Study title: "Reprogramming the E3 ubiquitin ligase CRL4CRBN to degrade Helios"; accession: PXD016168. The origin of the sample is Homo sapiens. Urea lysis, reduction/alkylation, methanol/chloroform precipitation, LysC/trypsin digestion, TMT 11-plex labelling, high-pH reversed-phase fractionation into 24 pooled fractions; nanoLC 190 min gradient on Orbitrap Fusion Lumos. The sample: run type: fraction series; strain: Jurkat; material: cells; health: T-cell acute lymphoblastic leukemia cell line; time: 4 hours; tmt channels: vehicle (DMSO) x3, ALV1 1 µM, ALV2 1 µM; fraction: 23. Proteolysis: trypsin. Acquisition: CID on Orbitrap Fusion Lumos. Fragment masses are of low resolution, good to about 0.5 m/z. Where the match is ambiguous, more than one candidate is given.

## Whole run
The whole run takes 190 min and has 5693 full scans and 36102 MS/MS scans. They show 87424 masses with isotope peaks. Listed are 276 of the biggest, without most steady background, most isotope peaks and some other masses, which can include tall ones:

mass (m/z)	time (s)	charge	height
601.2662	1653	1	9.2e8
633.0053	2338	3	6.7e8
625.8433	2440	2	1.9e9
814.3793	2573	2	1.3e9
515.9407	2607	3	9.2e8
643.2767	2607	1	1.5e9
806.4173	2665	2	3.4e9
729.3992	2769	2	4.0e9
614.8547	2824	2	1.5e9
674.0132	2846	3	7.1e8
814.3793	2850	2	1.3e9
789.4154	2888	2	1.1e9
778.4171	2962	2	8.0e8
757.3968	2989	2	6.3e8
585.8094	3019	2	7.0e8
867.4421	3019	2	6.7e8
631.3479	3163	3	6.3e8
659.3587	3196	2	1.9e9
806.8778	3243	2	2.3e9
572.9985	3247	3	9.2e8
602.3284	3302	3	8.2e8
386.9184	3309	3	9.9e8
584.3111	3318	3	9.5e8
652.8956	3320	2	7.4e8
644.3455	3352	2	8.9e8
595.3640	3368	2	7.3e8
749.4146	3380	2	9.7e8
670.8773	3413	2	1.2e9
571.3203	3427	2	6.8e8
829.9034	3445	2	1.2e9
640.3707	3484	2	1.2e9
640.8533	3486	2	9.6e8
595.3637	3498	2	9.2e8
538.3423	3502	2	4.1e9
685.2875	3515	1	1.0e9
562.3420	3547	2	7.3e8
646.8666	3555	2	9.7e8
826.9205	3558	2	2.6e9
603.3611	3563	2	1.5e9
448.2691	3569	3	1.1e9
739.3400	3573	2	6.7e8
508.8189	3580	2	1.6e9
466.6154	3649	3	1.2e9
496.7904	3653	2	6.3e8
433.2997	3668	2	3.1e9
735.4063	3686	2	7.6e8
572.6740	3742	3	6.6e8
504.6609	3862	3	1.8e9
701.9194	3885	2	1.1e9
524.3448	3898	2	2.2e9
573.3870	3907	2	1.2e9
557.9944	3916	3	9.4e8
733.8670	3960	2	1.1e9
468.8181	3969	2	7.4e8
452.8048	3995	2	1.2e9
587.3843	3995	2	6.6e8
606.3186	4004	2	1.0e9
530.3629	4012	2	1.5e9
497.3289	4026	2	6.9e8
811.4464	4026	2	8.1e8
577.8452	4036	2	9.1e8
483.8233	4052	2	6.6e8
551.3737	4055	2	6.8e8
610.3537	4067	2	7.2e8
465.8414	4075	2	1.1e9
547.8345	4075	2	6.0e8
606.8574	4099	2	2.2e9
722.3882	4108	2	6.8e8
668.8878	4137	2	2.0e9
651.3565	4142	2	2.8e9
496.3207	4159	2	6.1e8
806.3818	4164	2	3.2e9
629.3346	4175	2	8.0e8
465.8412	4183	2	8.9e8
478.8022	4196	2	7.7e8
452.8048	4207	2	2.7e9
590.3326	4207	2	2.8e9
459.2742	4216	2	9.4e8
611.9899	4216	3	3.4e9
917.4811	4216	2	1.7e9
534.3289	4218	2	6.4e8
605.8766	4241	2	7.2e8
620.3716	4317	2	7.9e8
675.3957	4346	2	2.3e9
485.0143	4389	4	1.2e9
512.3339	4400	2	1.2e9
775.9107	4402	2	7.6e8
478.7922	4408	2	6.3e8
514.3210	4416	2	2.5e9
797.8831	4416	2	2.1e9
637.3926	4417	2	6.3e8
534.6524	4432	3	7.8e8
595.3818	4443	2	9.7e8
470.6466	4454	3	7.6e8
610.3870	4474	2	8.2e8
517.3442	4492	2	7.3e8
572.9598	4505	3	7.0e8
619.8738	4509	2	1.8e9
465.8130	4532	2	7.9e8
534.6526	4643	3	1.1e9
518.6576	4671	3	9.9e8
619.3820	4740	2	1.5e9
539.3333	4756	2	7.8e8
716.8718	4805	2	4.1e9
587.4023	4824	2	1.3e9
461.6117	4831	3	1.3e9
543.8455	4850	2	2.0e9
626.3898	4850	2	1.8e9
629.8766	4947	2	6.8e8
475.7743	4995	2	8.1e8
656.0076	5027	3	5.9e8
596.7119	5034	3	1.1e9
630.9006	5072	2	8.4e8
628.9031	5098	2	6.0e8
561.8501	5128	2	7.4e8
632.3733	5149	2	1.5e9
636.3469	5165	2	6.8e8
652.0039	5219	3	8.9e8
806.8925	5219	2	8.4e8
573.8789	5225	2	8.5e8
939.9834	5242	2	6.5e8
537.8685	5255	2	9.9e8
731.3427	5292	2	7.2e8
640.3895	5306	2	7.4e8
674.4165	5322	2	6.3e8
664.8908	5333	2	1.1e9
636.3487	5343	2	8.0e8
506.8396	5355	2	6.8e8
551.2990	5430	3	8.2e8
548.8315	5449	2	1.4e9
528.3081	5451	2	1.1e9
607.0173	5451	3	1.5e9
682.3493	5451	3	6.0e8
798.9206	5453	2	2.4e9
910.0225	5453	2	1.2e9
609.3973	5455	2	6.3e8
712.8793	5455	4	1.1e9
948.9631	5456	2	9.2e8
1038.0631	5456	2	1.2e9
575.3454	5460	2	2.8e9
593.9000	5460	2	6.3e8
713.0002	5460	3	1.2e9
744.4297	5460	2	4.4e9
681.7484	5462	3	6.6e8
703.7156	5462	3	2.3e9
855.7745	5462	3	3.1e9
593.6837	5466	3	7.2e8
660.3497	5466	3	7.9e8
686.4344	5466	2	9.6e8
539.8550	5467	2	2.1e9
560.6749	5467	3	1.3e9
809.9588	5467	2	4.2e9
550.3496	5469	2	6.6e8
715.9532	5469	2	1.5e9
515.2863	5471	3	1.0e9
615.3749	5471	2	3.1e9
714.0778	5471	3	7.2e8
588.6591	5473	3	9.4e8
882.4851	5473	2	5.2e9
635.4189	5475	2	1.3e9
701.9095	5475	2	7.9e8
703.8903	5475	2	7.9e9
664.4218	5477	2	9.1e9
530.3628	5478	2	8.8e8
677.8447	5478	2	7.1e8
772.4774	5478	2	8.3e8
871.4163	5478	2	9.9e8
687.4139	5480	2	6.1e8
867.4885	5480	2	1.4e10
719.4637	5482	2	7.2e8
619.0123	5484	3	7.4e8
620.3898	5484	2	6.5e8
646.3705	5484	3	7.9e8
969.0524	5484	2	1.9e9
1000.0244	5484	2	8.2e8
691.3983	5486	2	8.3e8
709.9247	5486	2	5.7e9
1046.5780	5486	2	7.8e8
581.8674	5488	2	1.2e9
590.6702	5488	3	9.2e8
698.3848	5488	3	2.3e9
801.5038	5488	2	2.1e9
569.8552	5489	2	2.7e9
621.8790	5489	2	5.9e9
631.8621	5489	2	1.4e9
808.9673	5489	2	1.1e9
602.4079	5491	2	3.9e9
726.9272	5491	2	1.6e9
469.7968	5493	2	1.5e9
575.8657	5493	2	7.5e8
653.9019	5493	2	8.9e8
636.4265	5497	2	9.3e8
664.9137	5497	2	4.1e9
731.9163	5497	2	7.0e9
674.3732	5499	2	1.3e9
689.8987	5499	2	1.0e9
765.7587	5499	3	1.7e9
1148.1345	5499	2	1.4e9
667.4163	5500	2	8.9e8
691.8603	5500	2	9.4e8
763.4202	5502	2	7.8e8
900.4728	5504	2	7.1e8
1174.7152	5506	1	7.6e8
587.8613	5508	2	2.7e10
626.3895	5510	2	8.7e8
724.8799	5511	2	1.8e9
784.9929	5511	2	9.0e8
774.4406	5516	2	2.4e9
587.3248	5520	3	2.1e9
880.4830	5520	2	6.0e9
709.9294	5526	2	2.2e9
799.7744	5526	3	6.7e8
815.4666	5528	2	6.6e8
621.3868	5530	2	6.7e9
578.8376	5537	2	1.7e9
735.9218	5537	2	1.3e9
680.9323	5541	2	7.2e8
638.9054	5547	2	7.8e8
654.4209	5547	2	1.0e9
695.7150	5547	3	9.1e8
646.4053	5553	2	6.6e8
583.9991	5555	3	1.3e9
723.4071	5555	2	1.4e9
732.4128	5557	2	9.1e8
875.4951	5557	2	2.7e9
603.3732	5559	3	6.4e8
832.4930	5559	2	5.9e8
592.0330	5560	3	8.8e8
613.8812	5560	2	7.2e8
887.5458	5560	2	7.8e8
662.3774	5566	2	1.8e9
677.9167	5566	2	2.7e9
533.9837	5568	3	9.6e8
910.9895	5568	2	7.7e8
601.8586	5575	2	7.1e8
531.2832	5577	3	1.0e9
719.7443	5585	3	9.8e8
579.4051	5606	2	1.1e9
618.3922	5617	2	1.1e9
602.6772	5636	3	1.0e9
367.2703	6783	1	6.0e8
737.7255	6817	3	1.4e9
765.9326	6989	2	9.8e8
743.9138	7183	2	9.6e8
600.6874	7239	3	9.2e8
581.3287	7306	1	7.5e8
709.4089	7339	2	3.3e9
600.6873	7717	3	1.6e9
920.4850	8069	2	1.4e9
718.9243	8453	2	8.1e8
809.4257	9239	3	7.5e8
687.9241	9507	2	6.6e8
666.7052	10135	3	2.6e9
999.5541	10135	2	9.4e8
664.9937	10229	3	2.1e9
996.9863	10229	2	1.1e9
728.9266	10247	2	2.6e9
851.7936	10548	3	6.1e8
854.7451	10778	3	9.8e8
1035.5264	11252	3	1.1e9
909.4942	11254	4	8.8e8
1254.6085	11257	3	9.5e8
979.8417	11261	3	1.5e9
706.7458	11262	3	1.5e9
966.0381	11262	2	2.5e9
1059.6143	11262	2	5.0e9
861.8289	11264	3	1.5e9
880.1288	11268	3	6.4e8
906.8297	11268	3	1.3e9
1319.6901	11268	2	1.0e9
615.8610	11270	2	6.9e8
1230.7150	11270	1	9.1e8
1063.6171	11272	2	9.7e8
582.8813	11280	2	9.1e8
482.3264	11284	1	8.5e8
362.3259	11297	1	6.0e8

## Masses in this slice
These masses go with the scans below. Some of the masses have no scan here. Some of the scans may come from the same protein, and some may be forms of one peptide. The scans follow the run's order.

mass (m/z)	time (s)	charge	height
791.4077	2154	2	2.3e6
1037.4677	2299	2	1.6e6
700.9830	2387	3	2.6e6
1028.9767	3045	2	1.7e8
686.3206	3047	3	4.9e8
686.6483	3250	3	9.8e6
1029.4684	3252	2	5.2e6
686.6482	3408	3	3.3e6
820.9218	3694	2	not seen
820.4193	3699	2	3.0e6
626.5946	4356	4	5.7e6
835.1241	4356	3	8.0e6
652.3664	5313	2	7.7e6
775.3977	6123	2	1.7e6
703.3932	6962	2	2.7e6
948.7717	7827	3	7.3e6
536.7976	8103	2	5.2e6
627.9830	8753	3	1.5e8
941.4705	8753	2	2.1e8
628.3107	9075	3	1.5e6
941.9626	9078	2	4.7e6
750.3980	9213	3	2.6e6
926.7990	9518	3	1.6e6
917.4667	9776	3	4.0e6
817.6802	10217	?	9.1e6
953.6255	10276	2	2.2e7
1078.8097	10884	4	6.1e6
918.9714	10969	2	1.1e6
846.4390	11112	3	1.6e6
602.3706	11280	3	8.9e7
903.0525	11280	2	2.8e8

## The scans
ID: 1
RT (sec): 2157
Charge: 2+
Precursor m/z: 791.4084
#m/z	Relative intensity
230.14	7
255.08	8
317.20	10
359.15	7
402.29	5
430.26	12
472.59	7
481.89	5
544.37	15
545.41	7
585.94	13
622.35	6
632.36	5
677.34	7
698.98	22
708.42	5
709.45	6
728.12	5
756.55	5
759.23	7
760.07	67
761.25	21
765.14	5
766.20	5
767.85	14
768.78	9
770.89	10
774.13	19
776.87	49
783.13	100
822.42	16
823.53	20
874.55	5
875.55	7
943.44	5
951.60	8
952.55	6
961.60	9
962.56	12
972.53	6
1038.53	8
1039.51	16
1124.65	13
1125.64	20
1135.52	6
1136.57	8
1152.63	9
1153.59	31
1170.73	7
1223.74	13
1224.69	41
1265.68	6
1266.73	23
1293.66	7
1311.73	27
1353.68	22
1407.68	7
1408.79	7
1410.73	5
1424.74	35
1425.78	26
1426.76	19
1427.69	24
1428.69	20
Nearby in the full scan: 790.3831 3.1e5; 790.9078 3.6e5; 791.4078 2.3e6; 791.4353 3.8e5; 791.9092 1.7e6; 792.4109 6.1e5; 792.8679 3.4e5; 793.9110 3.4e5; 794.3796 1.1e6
Interpreted peaks: y2-NH3 (255.08) | b1 (317.20) | y3 (359.15) | a2 (402.29) | b2 (430.26) | b3 (544.37) | b3 M+1 (545.41) | y6 (708.42) | y7 (822.42) | b6 (874.55) | b7-H2O (943.44) | y8 (951.60) | y8 M+1 (952.55) | b7 (961.60) | y9 (1038.53) | b8 (1124.65) | y10-NH3 (1135.52) | y10 (1152.63) | b9 (1223.74) | y11 (1265.68) | b10-NH3 (1293.66) | b11 (1407.68)
Candidate: [TMT6plex]-SLNSENSYVSPR
How sure: 99%
Source protein: E3 ubiquitin-protein ligase MARCHF7 (MARCHF7, Q9H992)

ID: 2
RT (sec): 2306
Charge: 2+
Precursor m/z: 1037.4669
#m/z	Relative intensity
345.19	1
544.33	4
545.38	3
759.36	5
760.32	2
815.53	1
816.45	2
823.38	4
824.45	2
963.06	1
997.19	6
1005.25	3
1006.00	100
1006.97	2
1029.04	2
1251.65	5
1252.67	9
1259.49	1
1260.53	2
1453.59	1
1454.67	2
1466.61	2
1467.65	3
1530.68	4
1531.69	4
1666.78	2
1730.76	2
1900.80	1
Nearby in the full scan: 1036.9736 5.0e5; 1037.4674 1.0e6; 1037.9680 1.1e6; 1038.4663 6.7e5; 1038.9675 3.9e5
Interpreted peaks: b1 (345.19) | y4 (544.33) | y7 (815.53) | b5 (823.38) | b5 M+1 (824.45) | y11 (1251.65) | b9 (1259.49) | b12 (1530.68) | b12 M+1 (1531.69)
Candidate: [TMT6plex]-DM[Oxidation]ESDYSGQ[Deamidated]GVDQLQR
How sure: 75%
Source protein: Thymidylate synthase (TYMS, P04818), if the peptide is right

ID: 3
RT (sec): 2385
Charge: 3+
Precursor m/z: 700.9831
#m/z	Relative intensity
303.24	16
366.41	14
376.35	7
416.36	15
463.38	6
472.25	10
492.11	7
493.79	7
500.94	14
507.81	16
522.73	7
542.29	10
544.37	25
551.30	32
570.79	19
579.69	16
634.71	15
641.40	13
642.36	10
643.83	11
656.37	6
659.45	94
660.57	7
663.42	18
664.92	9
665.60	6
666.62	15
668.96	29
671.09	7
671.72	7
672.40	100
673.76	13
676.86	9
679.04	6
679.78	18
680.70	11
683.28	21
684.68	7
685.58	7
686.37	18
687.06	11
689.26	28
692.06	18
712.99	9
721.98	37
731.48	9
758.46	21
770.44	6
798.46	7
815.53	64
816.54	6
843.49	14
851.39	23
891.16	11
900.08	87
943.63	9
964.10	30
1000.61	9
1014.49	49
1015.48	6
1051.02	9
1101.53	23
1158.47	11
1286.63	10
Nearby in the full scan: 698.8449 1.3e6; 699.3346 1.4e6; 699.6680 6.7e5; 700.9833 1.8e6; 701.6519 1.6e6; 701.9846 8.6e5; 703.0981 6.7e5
Interpreted peaks: y2 (303.24) | y3 (416.36) | y8-H2O^2 (463.38) | y8^2 (472.25) | y9^2 (500.94) | y4 (544.37) | b7^2 (551.30) | b8-H2O^2 (570.79) | b8^2 (579.69) | y5-H2O (641.40) | b9^2 (643.83) | y5 (659.45) | y5 M+1 (660.57) | b10-H2O^2 (663.42) | b10^2 (672.40) | y12^2 (683.28) | b11-H2O^2 (712.99) | b11^2 (721.98) | y6 (758.46) | b12-H2O^2 (770.44) | y7-NH3 (798.46) | y7 (815.53) | y7 M+1 (816.54) | b13^2 (843.49) | b5 (851.39) | b14-H2O^2 (891.16) | b14^2 (900.08) | y8 (943.63) | b15^2 (964.10) | y9 (1000.61) | b6 (1014.49) | b6 M+1 (1015.48) | b7 (1101.53) | b8 (1158.47) | b9 (1286.63)
Candidate: [TMT6plex]-DM[Oxidation]ES[Formyl]DYSGQGVDQLQR
How sure: 85%
Source protein: Thymidylate synthase (TYMS, P04818)

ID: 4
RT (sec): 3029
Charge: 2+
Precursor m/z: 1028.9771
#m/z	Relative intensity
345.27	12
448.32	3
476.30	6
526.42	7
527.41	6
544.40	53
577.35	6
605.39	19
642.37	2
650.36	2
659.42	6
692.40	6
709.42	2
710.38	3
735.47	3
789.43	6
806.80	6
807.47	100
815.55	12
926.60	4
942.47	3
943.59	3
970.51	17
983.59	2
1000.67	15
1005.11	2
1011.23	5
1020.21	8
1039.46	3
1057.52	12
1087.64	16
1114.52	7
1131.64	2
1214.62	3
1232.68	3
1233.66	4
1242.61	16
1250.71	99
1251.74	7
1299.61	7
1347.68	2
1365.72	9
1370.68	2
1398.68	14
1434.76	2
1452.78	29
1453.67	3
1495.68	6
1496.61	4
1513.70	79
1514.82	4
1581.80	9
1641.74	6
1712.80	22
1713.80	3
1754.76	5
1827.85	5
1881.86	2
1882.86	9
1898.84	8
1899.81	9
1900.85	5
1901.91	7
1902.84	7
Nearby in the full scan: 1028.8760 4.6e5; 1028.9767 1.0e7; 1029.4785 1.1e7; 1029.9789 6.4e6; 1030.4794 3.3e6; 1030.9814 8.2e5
Compared with scan 3, the neutral mass is about 43.99 Da lighter. Recurring here: that scan's y4, y5, y7, y8 and y9. Moved by the same mass: scan 3's b5 to 807.47, b6 to 970.51, b7 to 1057.52, b8 to 1114.52, b9 to 1242.61.
Interpreted peaks: b1 (345.27) | a2 (448.32) | b2 (476.30) | y4-H2O (526.42) | y4 (544.40) | a3 (577.35) | b3 (605.39) | y5-NH3 (642.37) | y5 (659.42) | b4 (692.40) | b5-H2O (789.43) | b5 (807.47) | y7 (815.55) | y8-NH3 (926.60) | a6 (942.47) | y8 (943.59) | b6 (970.51) | y9-NH3 (983.59) | y9 (1000.67) | p-H2O^2 (1020.21) | b7-H2O (1039.46) | b7 (1057.52) | y10 (1087.64) | b8 (1114.52) | a9 (1214.62) | y11-H2O (1232.68) | y11-NH3 (1233.66) | b9 (1242.61) | y11 (1250.71) | y11 M+1 (1251.74) | b10 (1299.61) | y12-H2O (1347.68) | y12 (1365.72) | a11 (1370.68) | b11 (1398.68) | y13-H2O (1434.76) | y13 (1452.78) | y13 M+1 (1453.67) | b12-H2O (1495.68) | b12 (1513.70) | b12 M+1 (1514.82) | y14 (1581.80) | b13 (1641.74) | y15 (1712.80) | y15 M+1 (1713.80) | b14 (1754.76) | b15 (1882.86)
Candidate: [TMT6plex]-DMESDYSGQGVDQLQR
How sure: 99%
Source protein: Thymidylate synthase (TYMS, P04818)

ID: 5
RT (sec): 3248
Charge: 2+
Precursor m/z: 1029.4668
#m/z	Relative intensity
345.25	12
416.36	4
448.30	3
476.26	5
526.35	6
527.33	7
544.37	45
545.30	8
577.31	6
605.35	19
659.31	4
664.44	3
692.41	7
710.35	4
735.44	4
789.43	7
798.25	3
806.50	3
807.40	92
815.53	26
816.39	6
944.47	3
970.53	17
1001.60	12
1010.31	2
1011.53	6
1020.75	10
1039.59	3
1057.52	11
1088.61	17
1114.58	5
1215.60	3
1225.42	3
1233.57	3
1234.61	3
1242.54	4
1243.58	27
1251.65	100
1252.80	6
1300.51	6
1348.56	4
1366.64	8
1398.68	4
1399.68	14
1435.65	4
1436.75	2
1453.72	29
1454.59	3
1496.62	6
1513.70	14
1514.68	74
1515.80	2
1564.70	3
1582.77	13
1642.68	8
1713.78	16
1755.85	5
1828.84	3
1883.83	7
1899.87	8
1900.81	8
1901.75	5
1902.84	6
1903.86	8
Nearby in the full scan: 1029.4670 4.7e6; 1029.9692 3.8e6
Compared with scan 4, the neutral mass is about 0.98 Da heavier. Recurring here: scan 4's b4, b5, b6, b7, b8, y4, y5 and y7.
Interpreted peaks: b1 (345.25) | y3 (416.36) | a2 (448.30) | b2 (476.26) | y4-H2O (526.35) | y4-NH3 (527.33) | y4 (544.37) | y4 M+1 (545.30) | a3 (577.31) | b3 (605.35) | y5 (659.31) | a4 (664.44) | b4 (692.41) | b5-H2O (789.43) | b5 (807.40) | y7 (815.53) | y7 M+1 (816.39) | y8 (944.47) | b6 (970.53) | y9 (1001.60) | p-H2O^2 (1020.75) | b7-H2O (1039.59) | b7 (1057.52) | y10 (1088.61) | b8 (1114.58) | a9 (1215.60) | y11-H2O (1233.57) | y11-NH3 (1234.61) | b9 (1243.58) | y11 (1251.65) | y11 M+1 (1252.80) | b10 (1300.51) | y12 (1366.64) | b11 (1399.68) | y13-H2O (1435.65) | y13 (1453.72) | y13 M+1 (1454.59) | b12-H2O (1496.62) | b12 (1514.68) | b12 M+1 (1515.80) | y14-H2O (1564.70) | y14 (1582.77) | b13 (1642.68) | y15 (1713.78) | b14 (1755.85) | b15 (1883.83)
Candidate: [TMT6plex]-DMESDYSGQ[Deamidated]GVDQLQR
How sure: 98%
Source protein: Thymidylate synthase (TYMS, P04818)

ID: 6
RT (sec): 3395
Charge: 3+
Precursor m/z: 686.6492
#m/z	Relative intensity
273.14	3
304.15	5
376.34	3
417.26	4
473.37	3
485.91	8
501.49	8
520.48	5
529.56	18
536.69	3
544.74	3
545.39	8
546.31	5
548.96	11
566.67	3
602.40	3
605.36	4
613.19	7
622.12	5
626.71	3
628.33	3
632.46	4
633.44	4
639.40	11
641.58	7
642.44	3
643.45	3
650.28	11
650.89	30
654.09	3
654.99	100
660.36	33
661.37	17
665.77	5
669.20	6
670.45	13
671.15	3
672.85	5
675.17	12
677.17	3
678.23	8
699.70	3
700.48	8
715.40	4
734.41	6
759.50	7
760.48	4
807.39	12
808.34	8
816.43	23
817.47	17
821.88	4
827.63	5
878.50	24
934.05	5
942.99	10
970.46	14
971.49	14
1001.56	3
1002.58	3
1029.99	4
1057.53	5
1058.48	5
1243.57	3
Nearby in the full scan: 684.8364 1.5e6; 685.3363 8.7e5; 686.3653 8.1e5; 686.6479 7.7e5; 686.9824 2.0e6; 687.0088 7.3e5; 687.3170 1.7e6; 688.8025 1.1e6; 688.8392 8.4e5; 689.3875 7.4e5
Same neutral mass as scan 5, at another charge, but 2 min later. A modification may sit on another residue here, which would move the fragments between the two sites. The peaks in common include that scan's b3, b5, b6, b7 and y9.
Interpreted peaks: y2 (304.15) | y3 (417.26) | y9^2 (501.49) | b7^2 (529.56) | y10^2 (544.74) | y4 (545.39) | b8-H2O^2 (548.96) | b3 (605.36) | b10^2 (650.28) | y5 (660.36) | y5 M+1 (661.37) | y6 (759.50) | y6 M+1 (760.48) | b5 (807.39) | b5 M+1 (808.34) | y7 (816.43) | b6 (970.46) | y9 (1001.56) | b7 (1057.53)
Candidate: [TMT6plex]-DMESDYSGQGVDQLQ[Deamidated]R
How sure: 60%
Other contenders: [TMT6plex]-DMESDYSGQGVDQ[Deamidated]LQR - 35%
Source protein: Thymidylate synthase (TYMS, P04818)

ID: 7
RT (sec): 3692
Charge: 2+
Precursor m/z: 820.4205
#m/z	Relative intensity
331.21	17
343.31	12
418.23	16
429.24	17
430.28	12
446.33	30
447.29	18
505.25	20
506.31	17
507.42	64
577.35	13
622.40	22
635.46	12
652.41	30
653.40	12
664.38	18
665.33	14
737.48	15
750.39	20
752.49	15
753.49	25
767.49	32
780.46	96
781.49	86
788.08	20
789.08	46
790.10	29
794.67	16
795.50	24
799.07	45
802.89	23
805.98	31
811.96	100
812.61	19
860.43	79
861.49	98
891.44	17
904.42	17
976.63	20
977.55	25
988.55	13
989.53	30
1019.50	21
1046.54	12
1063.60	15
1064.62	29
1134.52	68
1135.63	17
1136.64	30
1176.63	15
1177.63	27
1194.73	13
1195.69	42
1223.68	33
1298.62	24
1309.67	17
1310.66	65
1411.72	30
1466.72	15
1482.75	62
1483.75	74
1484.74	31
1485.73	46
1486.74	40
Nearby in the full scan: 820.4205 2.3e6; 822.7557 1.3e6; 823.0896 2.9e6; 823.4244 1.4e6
Interpreted peaks: b1 (331.21) | b2 (418.23) | y4-NH3 (429.24) | y4 (446.33) | b3 (505.25) | y5 (577.35) | b4 (652.41) | b4 M+1 (653.40) | y6 (664.38) | a5 (752.49) | b5 (780.46) | y8 (860.43) | b7 (976.63) | y9 (988.55) | b8-NH3 (1046.54) | b8 (1063.60) | b9-H2O (1176.63) | b9-NH3 (1177.63) | b9 (1194.73) | y12 (1309.67)
Candidate: [TMT6plex]-TSSFQPVSMPSSR
How sure: 99%
Source protein: Protein TALPID3 (KIAA0586, Q9BVV6)

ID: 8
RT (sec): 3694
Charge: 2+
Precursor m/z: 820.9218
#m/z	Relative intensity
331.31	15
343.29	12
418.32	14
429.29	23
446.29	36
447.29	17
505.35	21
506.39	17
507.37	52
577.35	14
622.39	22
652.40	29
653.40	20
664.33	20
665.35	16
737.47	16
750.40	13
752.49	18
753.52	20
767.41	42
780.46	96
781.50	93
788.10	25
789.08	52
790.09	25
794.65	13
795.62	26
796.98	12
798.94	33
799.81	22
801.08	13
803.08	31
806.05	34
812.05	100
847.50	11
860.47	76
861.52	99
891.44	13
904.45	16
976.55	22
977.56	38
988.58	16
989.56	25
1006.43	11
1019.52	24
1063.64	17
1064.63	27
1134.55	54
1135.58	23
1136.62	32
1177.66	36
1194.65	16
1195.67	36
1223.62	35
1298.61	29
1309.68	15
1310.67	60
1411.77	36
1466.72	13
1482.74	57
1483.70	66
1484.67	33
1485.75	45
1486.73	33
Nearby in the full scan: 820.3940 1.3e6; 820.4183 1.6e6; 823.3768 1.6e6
Interpreted peaks: b1 (331.31) | b2 (418.32) | y4-NH3 (429.29) | y4 (446.29) | b3 (505.35) | y5 (577.35) | b4 (652.40) | y6 (664.33) | a5 (752.49) | b5 (780.46) | y8 (860.47) | b7 (976.55) | y9 (988.58) | b8 (1063.64) | b9 (1194.65) | y12 (1309.68)
Candidate: [TMT6plex]-TSSFQPVSMPSSR via the M+1 peak
How sure: 98%
Source protein: Protein TALPID3 (KIAA0586, Q9BVV6)

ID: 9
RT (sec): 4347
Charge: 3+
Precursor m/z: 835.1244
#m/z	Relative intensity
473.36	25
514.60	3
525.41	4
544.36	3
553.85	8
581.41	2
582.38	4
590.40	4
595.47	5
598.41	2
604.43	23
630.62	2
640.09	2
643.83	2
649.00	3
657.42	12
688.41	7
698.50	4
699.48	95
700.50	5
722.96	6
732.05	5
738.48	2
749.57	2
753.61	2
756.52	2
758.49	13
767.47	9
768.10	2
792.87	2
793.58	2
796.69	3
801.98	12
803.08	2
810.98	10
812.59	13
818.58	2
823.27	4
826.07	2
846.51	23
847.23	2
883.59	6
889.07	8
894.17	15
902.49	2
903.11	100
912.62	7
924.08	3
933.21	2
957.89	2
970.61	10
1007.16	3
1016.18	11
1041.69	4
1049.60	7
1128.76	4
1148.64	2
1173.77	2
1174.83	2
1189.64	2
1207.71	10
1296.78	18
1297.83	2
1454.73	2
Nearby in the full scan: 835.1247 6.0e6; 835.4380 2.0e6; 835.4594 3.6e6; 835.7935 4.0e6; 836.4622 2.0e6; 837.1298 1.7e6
Interpreted peaks: y2 (473.36) | b3 (544.36) | b9^2 (553.85) | b10-H2O^2 (595.47) | b10^2 (604.43) | y11^2 (649.00) | b4 (657.42) | b12^2 (688.41) | y4 (699.48) | y4 M+1 (700.50) | b13-H2O^2 (722.96) | b13^2 (732.05) | b14-H2O^2 (758.49) | b14^2 (767.47) | y14^2 (796.69) | b15-H2O^2 (801.98) | b15^2 (810.98) | y5 (812.59) | b16^2 (846.51) | y6 (883.59) | b17-H2O^2 (894.17) | b17^2 (903.11) | b7 (912.62) | y17^2 (924.08) | y7 (970.61) | b19^2 or y19^2 (1016.18) | y8 (1041.69) | b8 (1049.60) | y9 (1128.76) | b10 (1207.71) | y11 (1296.78) | y11 M+1 (1297.83) | y13 (1454.73)
Candidate: [TMT6plex]-NEALPSAHGTPASASALPEPK[TMT6plex]
How sure: 99%
Source protein: Bromodomain-containing protein 1 (BRD1, O95696)

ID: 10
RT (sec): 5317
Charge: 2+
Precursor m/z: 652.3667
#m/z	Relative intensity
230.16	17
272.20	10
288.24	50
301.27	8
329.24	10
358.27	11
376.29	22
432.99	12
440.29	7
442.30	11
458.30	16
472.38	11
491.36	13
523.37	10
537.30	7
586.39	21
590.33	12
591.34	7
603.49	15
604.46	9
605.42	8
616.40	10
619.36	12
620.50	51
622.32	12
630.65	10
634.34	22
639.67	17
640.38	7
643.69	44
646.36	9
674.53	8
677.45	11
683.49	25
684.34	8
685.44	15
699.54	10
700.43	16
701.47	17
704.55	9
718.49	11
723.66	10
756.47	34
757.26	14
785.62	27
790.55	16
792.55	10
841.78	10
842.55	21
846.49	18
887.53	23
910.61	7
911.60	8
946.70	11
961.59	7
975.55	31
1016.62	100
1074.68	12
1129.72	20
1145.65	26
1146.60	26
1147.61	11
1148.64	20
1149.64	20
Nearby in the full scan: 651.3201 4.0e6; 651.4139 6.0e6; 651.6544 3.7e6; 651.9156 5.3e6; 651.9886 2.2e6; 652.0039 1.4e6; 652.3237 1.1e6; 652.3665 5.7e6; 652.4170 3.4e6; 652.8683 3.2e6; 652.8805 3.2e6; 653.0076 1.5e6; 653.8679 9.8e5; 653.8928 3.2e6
Interpreted peaks: y2 (288.24) | a1 (301.27) | b1 (329.24) | b2-H2O (440.29) | b2 (458.30) | b3 (586.39) | y5 (619.36) | p-H2O^2 (643.69) | b4 (685.44) | y6-H2O (700.43) | y6 (718.49) | b5 (756.47) | y7 (846.49) | b6 (887.53) | y8 (975.55) | b7 (1016.62) | b8 (1129.72)
Candidate: [TMT6plex]-VEQVAMELR
How sure: 99%
Source protein: Bromodomain-containing protein 1 (BRD1, O95696)

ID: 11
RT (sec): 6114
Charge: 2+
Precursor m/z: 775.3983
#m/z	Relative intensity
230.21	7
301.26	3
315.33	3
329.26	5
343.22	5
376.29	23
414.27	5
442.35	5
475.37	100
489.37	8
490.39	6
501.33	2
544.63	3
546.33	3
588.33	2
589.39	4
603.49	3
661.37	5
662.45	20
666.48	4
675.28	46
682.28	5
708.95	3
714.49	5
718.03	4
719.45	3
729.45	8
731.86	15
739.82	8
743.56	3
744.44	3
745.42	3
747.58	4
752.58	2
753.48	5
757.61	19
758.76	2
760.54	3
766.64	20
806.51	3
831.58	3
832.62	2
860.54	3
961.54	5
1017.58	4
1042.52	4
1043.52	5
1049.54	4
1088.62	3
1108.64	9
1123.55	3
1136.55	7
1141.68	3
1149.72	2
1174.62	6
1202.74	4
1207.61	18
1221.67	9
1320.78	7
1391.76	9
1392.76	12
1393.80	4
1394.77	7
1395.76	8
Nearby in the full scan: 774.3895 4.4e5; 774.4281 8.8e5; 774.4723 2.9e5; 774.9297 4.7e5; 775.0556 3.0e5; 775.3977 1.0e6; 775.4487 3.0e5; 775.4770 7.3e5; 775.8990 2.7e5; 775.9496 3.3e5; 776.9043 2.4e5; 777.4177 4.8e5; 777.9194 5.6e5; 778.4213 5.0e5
Interpreted peaks: a1 (315.33) | b1 (343.22) | b2 (414.27) | b3 (501.33) | b4 (588.33) | b5 (719.45) | p-H2O^2 (766.64) | b6 (806.51) | y7 (831.58) | y9 (1049.54) | b9-H2O (1123.55) | y10 (1136.55) | b9 (1141.68) | y11 (1207.61)
Candidate: [TMT6plex]-IASSMSSTFFSR
How sure: 90%
Source protein: E3 ubiquitin-protein ligase MARCHF7 (MARCHF7, Q9H992)

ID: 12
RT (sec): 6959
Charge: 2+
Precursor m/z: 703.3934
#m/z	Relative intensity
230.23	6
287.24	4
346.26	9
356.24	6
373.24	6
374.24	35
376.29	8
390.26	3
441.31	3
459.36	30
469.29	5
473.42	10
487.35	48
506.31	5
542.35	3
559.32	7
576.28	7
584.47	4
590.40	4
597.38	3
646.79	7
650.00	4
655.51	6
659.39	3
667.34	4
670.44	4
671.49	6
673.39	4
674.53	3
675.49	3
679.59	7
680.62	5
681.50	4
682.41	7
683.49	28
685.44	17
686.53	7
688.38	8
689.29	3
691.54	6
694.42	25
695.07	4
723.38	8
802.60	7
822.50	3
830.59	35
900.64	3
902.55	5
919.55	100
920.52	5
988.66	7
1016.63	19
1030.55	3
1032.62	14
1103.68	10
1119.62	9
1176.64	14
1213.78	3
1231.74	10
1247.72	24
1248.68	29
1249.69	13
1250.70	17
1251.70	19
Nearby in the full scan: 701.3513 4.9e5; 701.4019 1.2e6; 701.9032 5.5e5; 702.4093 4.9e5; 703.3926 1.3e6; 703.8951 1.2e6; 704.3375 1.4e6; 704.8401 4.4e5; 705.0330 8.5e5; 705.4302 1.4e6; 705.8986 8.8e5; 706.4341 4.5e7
Interpreted peaks: b1 (287.24) | a2 (346.26) | b2-H2O (356.24) | y3-NH3 (373.24) | b2 (374.24) | y3 (390.26) | a3 (459.36) | b3-H2O (469.29) | b3 (487.35) | y4-NH3 (559.32) | y4 (576.28) | b4 (584.47) | a5 (655.51) | b5 (683.49) | p-H2O^2 (694.42) | y5 (723.38) | a6 (802.60) | y6 (822.50) | b6 (830.59) | y7-NH3 (902.55) | y7 (919.55) | y7 M+1 (920.52) | a7 (988.66) | b7 (1016.63) | y8 (1032.62) | b8 (1103.68) | y9 (1119.62) | b9-H2O (1213.78) | b9 (1231.74)
Candidate: [TMT6plex]-GSIPVFWSQR
How sure: 99%
Source protein: Phosphatidylinositol-3-phosphatase SAC1 (SACM1L, Q9NTJ5)

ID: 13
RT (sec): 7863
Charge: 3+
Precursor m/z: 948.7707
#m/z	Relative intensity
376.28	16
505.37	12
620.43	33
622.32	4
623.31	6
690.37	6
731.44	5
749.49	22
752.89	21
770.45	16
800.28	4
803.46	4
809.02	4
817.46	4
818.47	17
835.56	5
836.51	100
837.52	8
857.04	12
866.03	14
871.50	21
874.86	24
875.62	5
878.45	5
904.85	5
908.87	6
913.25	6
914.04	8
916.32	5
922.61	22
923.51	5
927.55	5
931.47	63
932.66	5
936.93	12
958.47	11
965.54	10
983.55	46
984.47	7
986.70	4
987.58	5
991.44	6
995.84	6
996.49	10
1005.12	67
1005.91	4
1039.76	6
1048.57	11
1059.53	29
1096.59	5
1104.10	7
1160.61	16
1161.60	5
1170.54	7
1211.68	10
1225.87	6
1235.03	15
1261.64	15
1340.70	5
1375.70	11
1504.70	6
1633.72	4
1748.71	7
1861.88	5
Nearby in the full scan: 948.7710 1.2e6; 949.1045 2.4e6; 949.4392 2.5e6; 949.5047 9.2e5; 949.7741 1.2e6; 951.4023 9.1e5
Interpreted peaks: y1 (376.28) | y2 (505.37) | y3 (620.43) | b3 (623.31) | y4-H2O (731.44) | y4 (749.49) | b11^2 (752.89) | b4 (770.45) | b12^2 (817.46) | y5-H2O (818.47) | y5 (836.51) | y5 M+1 (837.52) | b13-H2O^2 (866.03) | b5 (871.50) | b13^2 (874.86) | b14-H2O^2 (922.61) | b14^2 (931.47) | b6 (958.47) | y6-H2O (965.54) | y6 (983.55) | y6 M+1 (984.47) | y15^2 (987.58) | b15^2 (1005.12) | b16-H2O^2 (1039.76) | b16^2 (1048.57) | b7 (1059.53) | y7 (1096.59) | b17-H2O^2 (1104.10) | b8 (1160.61) | b18^2 (1170.54) | y8 (1211.68) | b19^2 (1235.03) | b9 (1261.64) | y9 (1340.70) | b10 (1375.70) | b11 (1504.70) | b12 (1633.72) | b13 (1748.71) | b14 (1861.88)
Candidate: [TMT6plex]-DYDFTSTTTNEEDLFSEDEK[TMT6plex]
How sure: 99%
Source protein: Cysteine protease ATG4C (ATG4C, Q96DT6)

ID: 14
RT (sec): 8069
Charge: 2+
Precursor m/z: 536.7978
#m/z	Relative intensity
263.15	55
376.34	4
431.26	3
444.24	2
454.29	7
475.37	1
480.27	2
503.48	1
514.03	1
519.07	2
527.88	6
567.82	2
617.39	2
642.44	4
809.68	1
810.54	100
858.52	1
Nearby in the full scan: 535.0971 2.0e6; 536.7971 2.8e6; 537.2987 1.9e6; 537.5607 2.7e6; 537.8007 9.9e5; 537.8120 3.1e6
Interpreted peaks: y2 (263.15) | y4 (431.26) | p-H2O^2 (527.88) | b4 (642.44) | b6 (810.54)
Candidate: [TMT6plex]-PLSDPAPF
How sure: 55%
Source protein: Tumor protein D54 (TPD52L2, O43399), if the peptide is right

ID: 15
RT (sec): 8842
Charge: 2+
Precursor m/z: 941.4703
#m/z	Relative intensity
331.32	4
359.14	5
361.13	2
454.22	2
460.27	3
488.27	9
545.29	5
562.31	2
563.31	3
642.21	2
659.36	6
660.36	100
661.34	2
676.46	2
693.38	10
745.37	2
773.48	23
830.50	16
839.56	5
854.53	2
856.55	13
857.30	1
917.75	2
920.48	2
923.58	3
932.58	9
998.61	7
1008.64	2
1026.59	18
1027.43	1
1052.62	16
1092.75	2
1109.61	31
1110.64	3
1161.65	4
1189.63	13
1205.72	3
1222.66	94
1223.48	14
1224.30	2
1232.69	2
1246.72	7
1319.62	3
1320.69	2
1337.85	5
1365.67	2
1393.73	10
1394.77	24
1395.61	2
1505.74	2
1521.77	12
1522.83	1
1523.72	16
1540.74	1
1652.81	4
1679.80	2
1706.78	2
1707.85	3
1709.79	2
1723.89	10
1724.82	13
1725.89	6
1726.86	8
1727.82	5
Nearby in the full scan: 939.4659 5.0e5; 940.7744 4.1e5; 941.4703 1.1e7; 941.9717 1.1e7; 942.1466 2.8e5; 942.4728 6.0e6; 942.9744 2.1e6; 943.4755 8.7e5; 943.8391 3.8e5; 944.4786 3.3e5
Interpreted peaks: a1 (331.32) | b1 (359.14) | a2 (460.27) | b2 (488.27) | b3 (545.29) | b4 (660.36) | b4 M+1 (661.34) | y5 (693.38) | a5 (745.37) | b5 (773.48) | b6 (830.50) | y6-NH3 (839.56) | y6 (856.55) | p-H2O^2 (932.58) | a8 (998.61) | b8-H2O (1008.64) | b8 (1026.59) | b8 M+1 (1027.43) | y8 (1052.62) | y9 (1109.61) | y9 M+1 (1110.64) | a9 (1161.65) | b9 (1189.63) | y10-NH3 (1205.72) | y10 (1222.66) | y10 M+1 (1223.48) | b10 (1246.72) | y11-H2O (1319.62) | y11 (1337.85) | a11 (1365.67) | b11 (1393.73) | y12 (1394.77) | y12 M+1 (1395.61) | y13-H2O (1505.74) | b12 (1521.77) | b12 M+1 (1522.83) | y13 (1523.72) | a13 (1679.80) | b13 (1707.85)
Candidate: [TMT6plex]-EEGDLGPVYGFQWR
How sure: 99%
Source protein: Thymidylate synthase (TYMS, P04818)

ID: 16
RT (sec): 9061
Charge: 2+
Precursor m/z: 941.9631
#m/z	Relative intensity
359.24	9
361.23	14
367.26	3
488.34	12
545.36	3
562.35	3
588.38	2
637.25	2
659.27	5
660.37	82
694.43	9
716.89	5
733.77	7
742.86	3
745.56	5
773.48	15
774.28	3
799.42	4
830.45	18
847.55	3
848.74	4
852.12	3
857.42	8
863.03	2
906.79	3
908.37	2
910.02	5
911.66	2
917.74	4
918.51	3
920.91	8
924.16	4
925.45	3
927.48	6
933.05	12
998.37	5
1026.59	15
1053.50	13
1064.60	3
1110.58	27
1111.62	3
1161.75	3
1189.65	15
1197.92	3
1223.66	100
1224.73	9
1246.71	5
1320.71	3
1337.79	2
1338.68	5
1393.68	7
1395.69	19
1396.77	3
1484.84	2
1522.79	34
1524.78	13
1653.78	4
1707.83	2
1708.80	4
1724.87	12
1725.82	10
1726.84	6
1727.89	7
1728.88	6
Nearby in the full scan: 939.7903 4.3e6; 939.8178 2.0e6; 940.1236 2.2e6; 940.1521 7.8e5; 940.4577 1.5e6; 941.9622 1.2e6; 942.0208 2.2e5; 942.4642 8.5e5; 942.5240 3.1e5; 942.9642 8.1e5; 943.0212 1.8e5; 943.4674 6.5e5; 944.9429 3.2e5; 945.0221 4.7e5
Relative to scan 15, the neutral mass is about 0.99 Da heavier. Recurring here: scan 15's b3, b4, b5, b6, b8, b9, b10 and b11.
Interpreted peaks: b1 (359.24) | y2 (361.23) | b2 (488.34) | b3 (545.36) | y4 (637.25) | b4 (660.37) | y5 (694.43) | a5 (745.56) | b5 (773.48) | b6 (830.45) | y6 (857.42) | b7 (927.48) | p-H2O^2 (933.05) | b8 (1026.59) | y8 (1053.50) | y9 (1110.58) | y9 M+1 (1111.62) | b9 (1189.65) | y10 (1223.66) | y10 M+1 (1224.73) | b10 (1246.71) | y11-H2O (1320.71) | y11 (1338.68) | b11 (1393.68) | y12 (1395.69) | y12 M+1 (1396.77) | b12 (1522.79) | y13 (1524.78) | b13 (1708.80)
Candidate: [TMT6plex]-EEGDLGPVYGFQ[Deamidated]WR
How sure: 99%
Source protein: Thymidylate synthase (TYMS, P04818)

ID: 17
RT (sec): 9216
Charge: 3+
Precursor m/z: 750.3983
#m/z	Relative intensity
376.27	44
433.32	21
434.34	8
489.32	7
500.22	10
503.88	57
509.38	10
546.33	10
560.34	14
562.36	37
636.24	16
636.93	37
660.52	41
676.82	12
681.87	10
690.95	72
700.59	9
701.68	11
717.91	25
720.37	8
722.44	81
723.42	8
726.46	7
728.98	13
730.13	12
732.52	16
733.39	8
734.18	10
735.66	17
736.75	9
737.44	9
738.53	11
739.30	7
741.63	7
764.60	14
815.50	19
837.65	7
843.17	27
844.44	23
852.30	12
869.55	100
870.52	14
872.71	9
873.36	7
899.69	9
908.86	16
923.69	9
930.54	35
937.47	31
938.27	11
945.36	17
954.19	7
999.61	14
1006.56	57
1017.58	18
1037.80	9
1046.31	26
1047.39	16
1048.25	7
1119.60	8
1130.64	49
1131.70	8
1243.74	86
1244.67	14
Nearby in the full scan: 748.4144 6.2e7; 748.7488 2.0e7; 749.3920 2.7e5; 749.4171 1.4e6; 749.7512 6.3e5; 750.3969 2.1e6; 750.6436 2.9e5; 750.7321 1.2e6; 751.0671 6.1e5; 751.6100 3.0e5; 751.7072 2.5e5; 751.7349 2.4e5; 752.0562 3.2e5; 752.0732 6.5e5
Interpreted peaks: y1 (376.27) | y5^2 (503.88) | b7^2 (509.38) | y6^2 (560.34) | y2 (562.36) | y8^2 (660.52) | b10-H2O^2 (681.87) | b10^2 (690.95) | b4 (700.59) | y9^2 (717.91) | y3 (722.44) | y3 M+1 (723.42) | b11^2 (764.60) | b5 (815.50) | b12^2 (844.44) | y4 (869.55) | y4 M+1 (870.52) | b6 (930.54) | b13^2 (937.47) | y13^2 (954.19) | y5 (1006.56) | b7 (1017.58) | y6 (1119.60) | b8 (1130.64) | b8 M+1 (1131.70) | b9 (1243.74) | b9 M+1 (1244.67)
Candidate: [TMT6plex]-IQQTDDSLIHFC[Carbamidomethyl]WK[TMT6plex]
How sure: 99%
Source protein: Proteasomal ubiquitin receptor ADRM1 (ADRM1, Q16186)

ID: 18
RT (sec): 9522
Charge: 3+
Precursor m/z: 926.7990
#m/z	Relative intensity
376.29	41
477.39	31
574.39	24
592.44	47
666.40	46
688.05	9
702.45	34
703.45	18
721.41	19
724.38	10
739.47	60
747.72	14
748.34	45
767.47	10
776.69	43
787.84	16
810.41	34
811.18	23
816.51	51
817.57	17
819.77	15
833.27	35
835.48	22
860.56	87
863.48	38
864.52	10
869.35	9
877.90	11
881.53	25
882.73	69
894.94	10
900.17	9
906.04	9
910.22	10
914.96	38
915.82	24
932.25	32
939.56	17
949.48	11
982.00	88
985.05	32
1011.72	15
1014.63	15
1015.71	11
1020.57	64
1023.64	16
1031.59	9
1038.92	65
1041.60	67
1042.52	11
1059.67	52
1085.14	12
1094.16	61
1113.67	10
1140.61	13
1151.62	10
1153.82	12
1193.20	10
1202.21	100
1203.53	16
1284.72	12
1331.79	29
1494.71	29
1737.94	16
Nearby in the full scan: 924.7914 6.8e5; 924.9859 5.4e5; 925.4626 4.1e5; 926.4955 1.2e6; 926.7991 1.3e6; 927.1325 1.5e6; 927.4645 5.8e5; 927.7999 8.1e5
Interpreted peaks: y1 (376.29) | y2 (477.39) | y3-H2O (574.39) | y3 (592.44) | b11^2 (666.40) | y4-H2O (721.41) | y11^2 (724.38) | y4 (739.47) | b4 or b12^2 (748.34) | b13-H2O^2 (767.47) | b13^2 (776.69) | y5 (810.41) | b14^2 (819.77) | b5 (835.48) | b15-H2O^2 (860.56) | b15^2 (869.35) | y6 (881.53) | b16^2 (949.48) | b17^2 (985.05) | b18-H2O^2 (1011.72) | b7-NH3 (1014.63) | b7-NH3 M+1 (1015.71) | b18^2 (1020.57) | y7-H2O (1023.64) | b7 (1031.59) | y7 (1041.60) | y7 M+1 (1042.52) | b19-H2O^2 (1085.14) | b19^2 (1094.16) | y8 (1140.61) | b20^2 (1151.62) | b21-H2O^2 (1193.20) | b21^2 (1202.21) | b9 (1203.53) | y10 (1284.72) | b11 (1331.79) | b12 (1494.71) | b15 (1737.94)
Candidate: [TMT6plex]-YQNLSPVGS[Formyl]GAYGSVC[Carbamidomethyl]AAFDTK[TMT6plex]
How sure: 60%
Other contenders: [TMT6plex]-YQNLS[Formyl]PVGSGAYGSVC[Carbamidomethyl]AAFDTK[TMT6plex] - 20%
Source protein: Mitogen-activated protein kinase 14 (MAPK14, Q16539), if the peptide is right

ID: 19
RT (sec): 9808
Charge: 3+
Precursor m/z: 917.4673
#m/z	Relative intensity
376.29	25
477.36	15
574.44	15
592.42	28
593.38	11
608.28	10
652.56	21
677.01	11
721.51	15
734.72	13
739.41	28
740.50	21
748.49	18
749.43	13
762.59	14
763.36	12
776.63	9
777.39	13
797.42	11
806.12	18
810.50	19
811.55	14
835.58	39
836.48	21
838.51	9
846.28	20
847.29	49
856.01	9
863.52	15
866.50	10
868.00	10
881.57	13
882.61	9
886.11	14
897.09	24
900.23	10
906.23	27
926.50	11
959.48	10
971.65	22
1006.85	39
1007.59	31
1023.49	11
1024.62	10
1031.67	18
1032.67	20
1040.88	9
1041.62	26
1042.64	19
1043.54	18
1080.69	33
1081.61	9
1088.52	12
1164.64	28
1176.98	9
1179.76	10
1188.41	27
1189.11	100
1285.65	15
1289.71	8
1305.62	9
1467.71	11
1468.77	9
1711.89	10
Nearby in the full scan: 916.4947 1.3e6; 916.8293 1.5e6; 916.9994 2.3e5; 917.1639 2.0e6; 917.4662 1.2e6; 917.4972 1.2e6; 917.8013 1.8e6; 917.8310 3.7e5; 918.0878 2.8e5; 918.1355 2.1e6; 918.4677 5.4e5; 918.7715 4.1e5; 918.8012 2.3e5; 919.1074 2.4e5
Interpreted peaks: y1 (376.29) | y2 (477.36) | y3-H2O (574.44) | y3 (592.42) | y3 M+1 (593.38) | b11^2 (652.56) | y4-H2O (721.51) | y4 (739.41) | b4 (748.49) | b13^2 (762.59) | b14^2 (806.12) | y5 (810.50) | b5 (835.58) | b5 M+1 (836.48) | y6-H2O (863.52) | y6 (881.57) | y6 M+1 (882.61) | b16-H2O^2 (926.50) | b18^2 (1006.85) | b7 (1031.67) | y7 (1041.62) | y7 M+1 (1042.64) | b8 (1088.52) | y21^2 (1179.76) | b21^2 (1188.41)
Candidate: [TMT6plex]-YQNLSPVGSGAYGSVC[Carbamidomethyl]AAFDTK[TMT6plex]
How sure: 99%
Source protein: Mitogen-activated protein kinase 14 (MAPK14, Q16539)

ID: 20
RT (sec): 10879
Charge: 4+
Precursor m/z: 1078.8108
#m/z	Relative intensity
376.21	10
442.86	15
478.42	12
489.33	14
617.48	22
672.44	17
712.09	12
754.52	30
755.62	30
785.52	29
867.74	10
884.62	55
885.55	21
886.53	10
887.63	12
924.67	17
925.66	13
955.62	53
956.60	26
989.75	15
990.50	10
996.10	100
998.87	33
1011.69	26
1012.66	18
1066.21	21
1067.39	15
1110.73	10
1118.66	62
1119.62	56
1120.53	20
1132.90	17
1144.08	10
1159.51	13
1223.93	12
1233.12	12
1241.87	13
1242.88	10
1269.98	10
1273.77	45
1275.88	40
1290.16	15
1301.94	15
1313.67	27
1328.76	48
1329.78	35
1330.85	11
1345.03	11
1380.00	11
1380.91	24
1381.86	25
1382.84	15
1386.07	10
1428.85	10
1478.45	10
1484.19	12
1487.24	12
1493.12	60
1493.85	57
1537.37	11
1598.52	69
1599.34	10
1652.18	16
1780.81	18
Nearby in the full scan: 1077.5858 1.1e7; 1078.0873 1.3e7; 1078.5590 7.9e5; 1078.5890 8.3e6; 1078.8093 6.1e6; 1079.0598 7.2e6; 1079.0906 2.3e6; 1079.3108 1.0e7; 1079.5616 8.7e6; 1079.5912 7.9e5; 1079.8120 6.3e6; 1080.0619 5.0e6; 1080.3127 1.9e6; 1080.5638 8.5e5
Interpreted peaks: y1 (376.21) | b6^2 (442.86) | y2 (489.33) | y3 (617.48) | b4 (672.44) | y19^3 (712.09) | y4 (754.52) | b5 (785.52) | y5 (867.74) | b6 (884.62) | b6 M+1 (885.55) | y6 (924.67) | y6 M+1 (925.66) | b7 (955.62) | b7 M+1 (956.60) | y18-H2O^2 or y27-H2O^3 (989.75) | y18^2 (998.87) | y7 (1011.69) | y7 M+1 (1012.66) | y8 (1110.73) | b8 (1118.66) | b8 M+1 (1119.62) | y20^2 (1132.90) | b19^2 (1159.51) | y9 (1241.87) | y9 M+1 (1242.88) | b10 (1328.76) | b10 M+1 (1329.78) | y24^2 (1345.03) | y27^2 (1493.12)
Candidate: [TMT6plex]-DTPELVAYPLPQASSSYMHGGNPSGSVVMVSGLHQLK[TMT6plex]
How sure: 99%
Source protein: Heterogeneous nuclear ribonucleoprotein L-like (HNRNPLL, Q8WVV9)

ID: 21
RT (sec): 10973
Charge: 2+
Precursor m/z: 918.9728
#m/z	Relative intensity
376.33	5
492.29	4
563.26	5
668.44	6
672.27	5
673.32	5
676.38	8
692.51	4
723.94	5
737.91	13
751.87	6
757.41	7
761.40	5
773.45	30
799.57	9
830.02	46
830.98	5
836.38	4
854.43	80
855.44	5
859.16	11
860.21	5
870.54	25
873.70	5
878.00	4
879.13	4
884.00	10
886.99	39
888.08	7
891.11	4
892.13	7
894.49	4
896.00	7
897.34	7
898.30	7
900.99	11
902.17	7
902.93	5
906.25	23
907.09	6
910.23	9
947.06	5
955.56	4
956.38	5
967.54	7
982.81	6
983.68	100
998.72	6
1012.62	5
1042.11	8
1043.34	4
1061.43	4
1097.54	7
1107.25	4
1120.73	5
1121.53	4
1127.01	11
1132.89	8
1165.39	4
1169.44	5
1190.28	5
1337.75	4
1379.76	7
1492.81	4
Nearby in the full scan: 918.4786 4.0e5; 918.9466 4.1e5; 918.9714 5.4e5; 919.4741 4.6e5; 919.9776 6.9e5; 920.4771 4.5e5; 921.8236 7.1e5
Interpreted peaks: b4 (668.44) | b11^2 or y13-H2O^2 (737.91) | y6 (757.41) | b12^2 (773.45) | b5 (799.57) | b13^2 (830.02) | y7-H2O (836.38) | y7 (854.43) | y7 M+1 (855.44) | b6 (870.54) | p-H2O^2 (910.23) | y8 (967.54) | b7 (983.68) | b10 (1337.75) | y12 (1379.76) | y13 (1492.81)
Candidate: [TMT6plex]-DLPLMALPPC[Carbamidomethyl]HALC[Carbamidomethyl]
How sure: 99%
Source protein: Thymidylate synthase (TYMS, P04818)

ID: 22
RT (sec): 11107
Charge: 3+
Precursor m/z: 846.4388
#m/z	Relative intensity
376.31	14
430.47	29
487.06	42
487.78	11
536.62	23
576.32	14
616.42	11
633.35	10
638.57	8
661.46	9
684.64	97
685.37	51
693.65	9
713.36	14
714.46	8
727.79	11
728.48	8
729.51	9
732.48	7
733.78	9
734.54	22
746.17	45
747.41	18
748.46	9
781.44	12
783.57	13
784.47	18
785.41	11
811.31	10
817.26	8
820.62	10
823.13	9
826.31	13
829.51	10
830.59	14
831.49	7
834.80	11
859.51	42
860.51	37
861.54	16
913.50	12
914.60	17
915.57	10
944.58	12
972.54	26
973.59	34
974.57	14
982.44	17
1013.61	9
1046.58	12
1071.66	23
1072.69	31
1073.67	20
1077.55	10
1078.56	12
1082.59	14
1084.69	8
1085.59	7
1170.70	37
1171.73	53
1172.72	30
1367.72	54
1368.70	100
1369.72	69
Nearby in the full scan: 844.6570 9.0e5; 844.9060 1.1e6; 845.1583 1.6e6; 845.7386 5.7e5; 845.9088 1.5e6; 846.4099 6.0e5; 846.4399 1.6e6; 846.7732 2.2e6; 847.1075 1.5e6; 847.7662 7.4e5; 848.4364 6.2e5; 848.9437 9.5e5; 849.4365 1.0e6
Interpreted peaks: b6^2 (487.06) | y4 (576.32) | b3 (633.35) | y11^2 (684.64) | y5 (713.36) | y5 M+1 (714.46) | b4-H2O (728.48) | y18^3 (732.48) | y12^2 (733.78) | y13^2 (783.57) | y6 (784.47) | y6 M+1 (785.41) | b5 (859.51) | y7 (913.50) | b6 (972.54) | b7 (1071.66) | b8 (1170.70) | y11 (1367.72)
Candidate: [TMT6plex]-NC[Carbamidomethyl]ELLLVVPEEVEAHQSWR
How sure: 99%
Source protein: Josephin-1 (JOSD1, Q15040)

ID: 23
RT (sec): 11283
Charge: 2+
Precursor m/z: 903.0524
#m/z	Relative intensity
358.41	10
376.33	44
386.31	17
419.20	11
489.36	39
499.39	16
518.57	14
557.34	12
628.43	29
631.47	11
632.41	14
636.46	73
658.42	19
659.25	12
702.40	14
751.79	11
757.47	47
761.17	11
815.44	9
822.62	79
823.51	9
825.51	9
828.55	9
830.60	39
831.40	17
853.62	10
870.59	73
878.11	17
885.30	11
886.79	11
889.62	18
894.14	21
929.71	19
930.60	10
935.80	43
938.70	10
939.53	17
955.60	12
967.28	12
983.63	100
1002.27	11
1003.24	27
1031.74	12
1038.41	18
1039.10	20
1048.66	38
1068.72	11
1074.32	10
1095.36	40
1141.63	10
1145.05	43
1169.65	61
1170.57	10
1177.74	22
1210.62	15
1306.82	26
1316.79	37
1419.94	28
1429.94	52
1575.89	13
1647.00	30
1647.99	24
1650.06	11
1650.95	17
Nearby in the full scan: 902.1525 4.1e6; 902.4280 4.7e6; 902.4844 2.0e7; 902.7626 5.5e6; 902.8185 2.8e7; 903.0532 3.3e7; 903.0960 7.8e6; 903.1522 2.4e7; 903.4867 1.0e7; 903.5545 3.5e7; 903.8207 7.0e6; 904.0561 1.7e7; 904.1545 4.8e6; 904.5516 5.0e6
Interpreted peaks: a2 or y1-H2O (358.41) | y1 (376.33) | b2 (386.31) | y2 (489.36) | b3 (499.39) | b4 (628.43) | y3 (636.46) | b5 (757.47) | y4 (822.62) | y4 M+1 (823.51) | b6 (870.59) | p-H2O^2 (894.14) | y5 (935.80) | a7 (955.60) | b7 (983.63) | y6 (1048.66) | b8 (1169.65) | b8 M+1 (1170.57) | y7 (1177.74) | y8 (1306.82) | b9 (1316.79) | y9 (1419.94) | b10 (1429.94)
Candidate: [TMT6plex]-GVLEELLWFIK[TMT6plex]
How sure: 99%
Source protein: Thymidylate synthase (TYMS, P04818)

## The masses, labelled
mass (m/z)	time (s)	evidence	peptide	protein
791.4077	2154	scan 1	[TMT6plex]-SLNSENSYVSPR	MARCHF7
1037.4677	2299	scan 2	[TMT6plex]-DM[Oxidation]ESDYSGQ[Deamidated]GVDQLQR (uncertain)	TYMS, if the peptide is right
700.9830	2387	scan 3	[TMT6plex]-DM[Oxidation]ES[Formyl]DYSGQGVDQLQR	TYMS
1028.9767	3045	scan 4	[TMT6plex]-DMESDYSGQGVDQLQR	TYMS
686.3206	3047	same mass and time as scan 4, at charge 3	[TMT6plex]-DMESDYSGQGVDQLQR	TYMS
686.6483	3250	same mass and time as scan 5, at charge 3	[TMT6plex]-DMESDYSGQ[Deamidated]GVDQLQR	TYMS
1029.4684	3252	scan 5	[TMT6plex]-DMESDYSGQ[Deamidated]GVDQLQR	TYMS
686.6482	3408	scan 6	[TMT6plex]-DMESDYSGQGVDQLQ[Deamidated]R (site uncertain)	TYMS
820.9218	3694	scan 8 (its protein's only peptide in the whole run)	[TMT6plex]-TSSFQPVSMPSSR via the M+1 peak	KIAA0586 (rests on one peptide)
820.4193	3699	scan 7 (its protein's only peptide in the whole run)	[TMT6plex]-TSSFQPVSMPSSR	KIAA0586 (rests on one peptide)
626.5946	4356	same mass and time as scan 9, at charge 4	[TMT6plex]-NEALPSAHGTPASASALPEPK[TMT6plex]	BRD1
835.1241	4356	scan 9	[TMT6plex]-NEALPSAHGTPASASALPEPK[TMT6plex]	BRD1
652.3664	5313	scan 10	[TMT6plex]-VEQVAMELR	BRD1
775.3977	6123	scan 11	[TMT6plex]-IASSMSSTFFSR	MARCHF7
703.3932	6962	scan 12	[TMT6plex]-GSIPVFWSQR	SACM1L
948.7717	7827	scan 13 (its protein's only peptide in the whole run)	[TMT6plex]-DYDFTSTTTNEEDLFSEDEK[TMT6plex]	ATG4C (rests on one peptide)
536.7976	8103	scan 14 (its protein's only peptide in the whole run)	[TMT6plex]-PLSDPAPF (uncertain)	TPD52L2, if the peptide is right (rests on one peptide)
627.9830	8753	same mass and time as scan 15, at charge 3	[TMT6plex]-EEGDLGPVYGFQWR	TYMS
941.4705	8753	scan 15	[TMT6plex]-EEGDLGPVYGFQWR	TYMS
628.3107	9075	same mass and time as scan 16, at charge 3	[TMT6plex]-EEGDLGPVYGFQ[Deamidated]WR	TYMS
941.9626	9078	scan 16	[TMT6plex]-EEGDLGPVYGFQ[Deamidated]WR	TYMS
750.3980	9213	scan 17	[TMT6plex]-IQQTDDSLIHFC[Carbamidomethyl]WK[TMT6plex]	ADRM1
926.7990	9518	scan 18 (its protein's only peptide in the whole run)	[TMT6plex]-YQNLSPVGS[Formyl]GAYGSVC[Carbamidomethyl]AAFDTK[TMT6plex] (uncertain)	MAPK14, if the peptide is right (rests on one peptide)
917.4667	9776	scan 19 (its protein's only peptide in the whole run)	[TMT6plex]-YQNLSPVGSGAYGSVC[Carbamidomethyl]AAFDTK[TMT6plex]	MAPK14 (rests on one peptide)
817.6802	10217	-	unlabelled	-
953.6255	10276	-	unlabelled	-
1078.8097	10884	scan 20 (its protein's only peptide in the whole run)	[TMT6plex]-DTPELVAYPLPQASSSYMHGGNPSGSVVMVSGLHQLK[TMT6plex]	HNRNPLL (rests on one peptide)
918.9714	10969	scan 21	[TMT6plex]-DLPLMALPPC[Carbamidomethyl]HALC[Carbamidomethyl]	TYMS
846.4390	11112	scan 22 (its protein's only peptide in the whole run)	[TMT6plex]-NC[Carbamidomethyl]ELLLVVPEEVEAHQSWR	JOSD1 (rests on one peptide)
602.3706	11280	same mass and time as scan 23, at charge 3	[TMT6plex]-GVLEELLWFIK[TMT6plex]	TYMS
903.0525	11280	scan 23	[TMT6plex]-GVLEELLWFIK[TMT6plex]	TYMS

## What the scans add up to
- Scans 1 and 11: 2 peptides of E3 ubiquitin-protein ligase MARCHF7 (MARCHF7, Q9H992). These scans cover residues 286-297 and 308-319 of its 704 residues.
- Scans 3, 4, 5, 6, 15, 16, 21 and 23: 4 peptides of Thymidylate synthase (TYMS, P04818). These scans cover residues 83-93, 127-140, 148-163 and 186-199 of its 313 residues. Scan 2 may belong here too.
- Scans 9 and 10: 2 peptides of Bromodomain-containing protein 1 (BRD1, O95696). These scans cover residues 101-121 and 555-563 of its 1058 residues.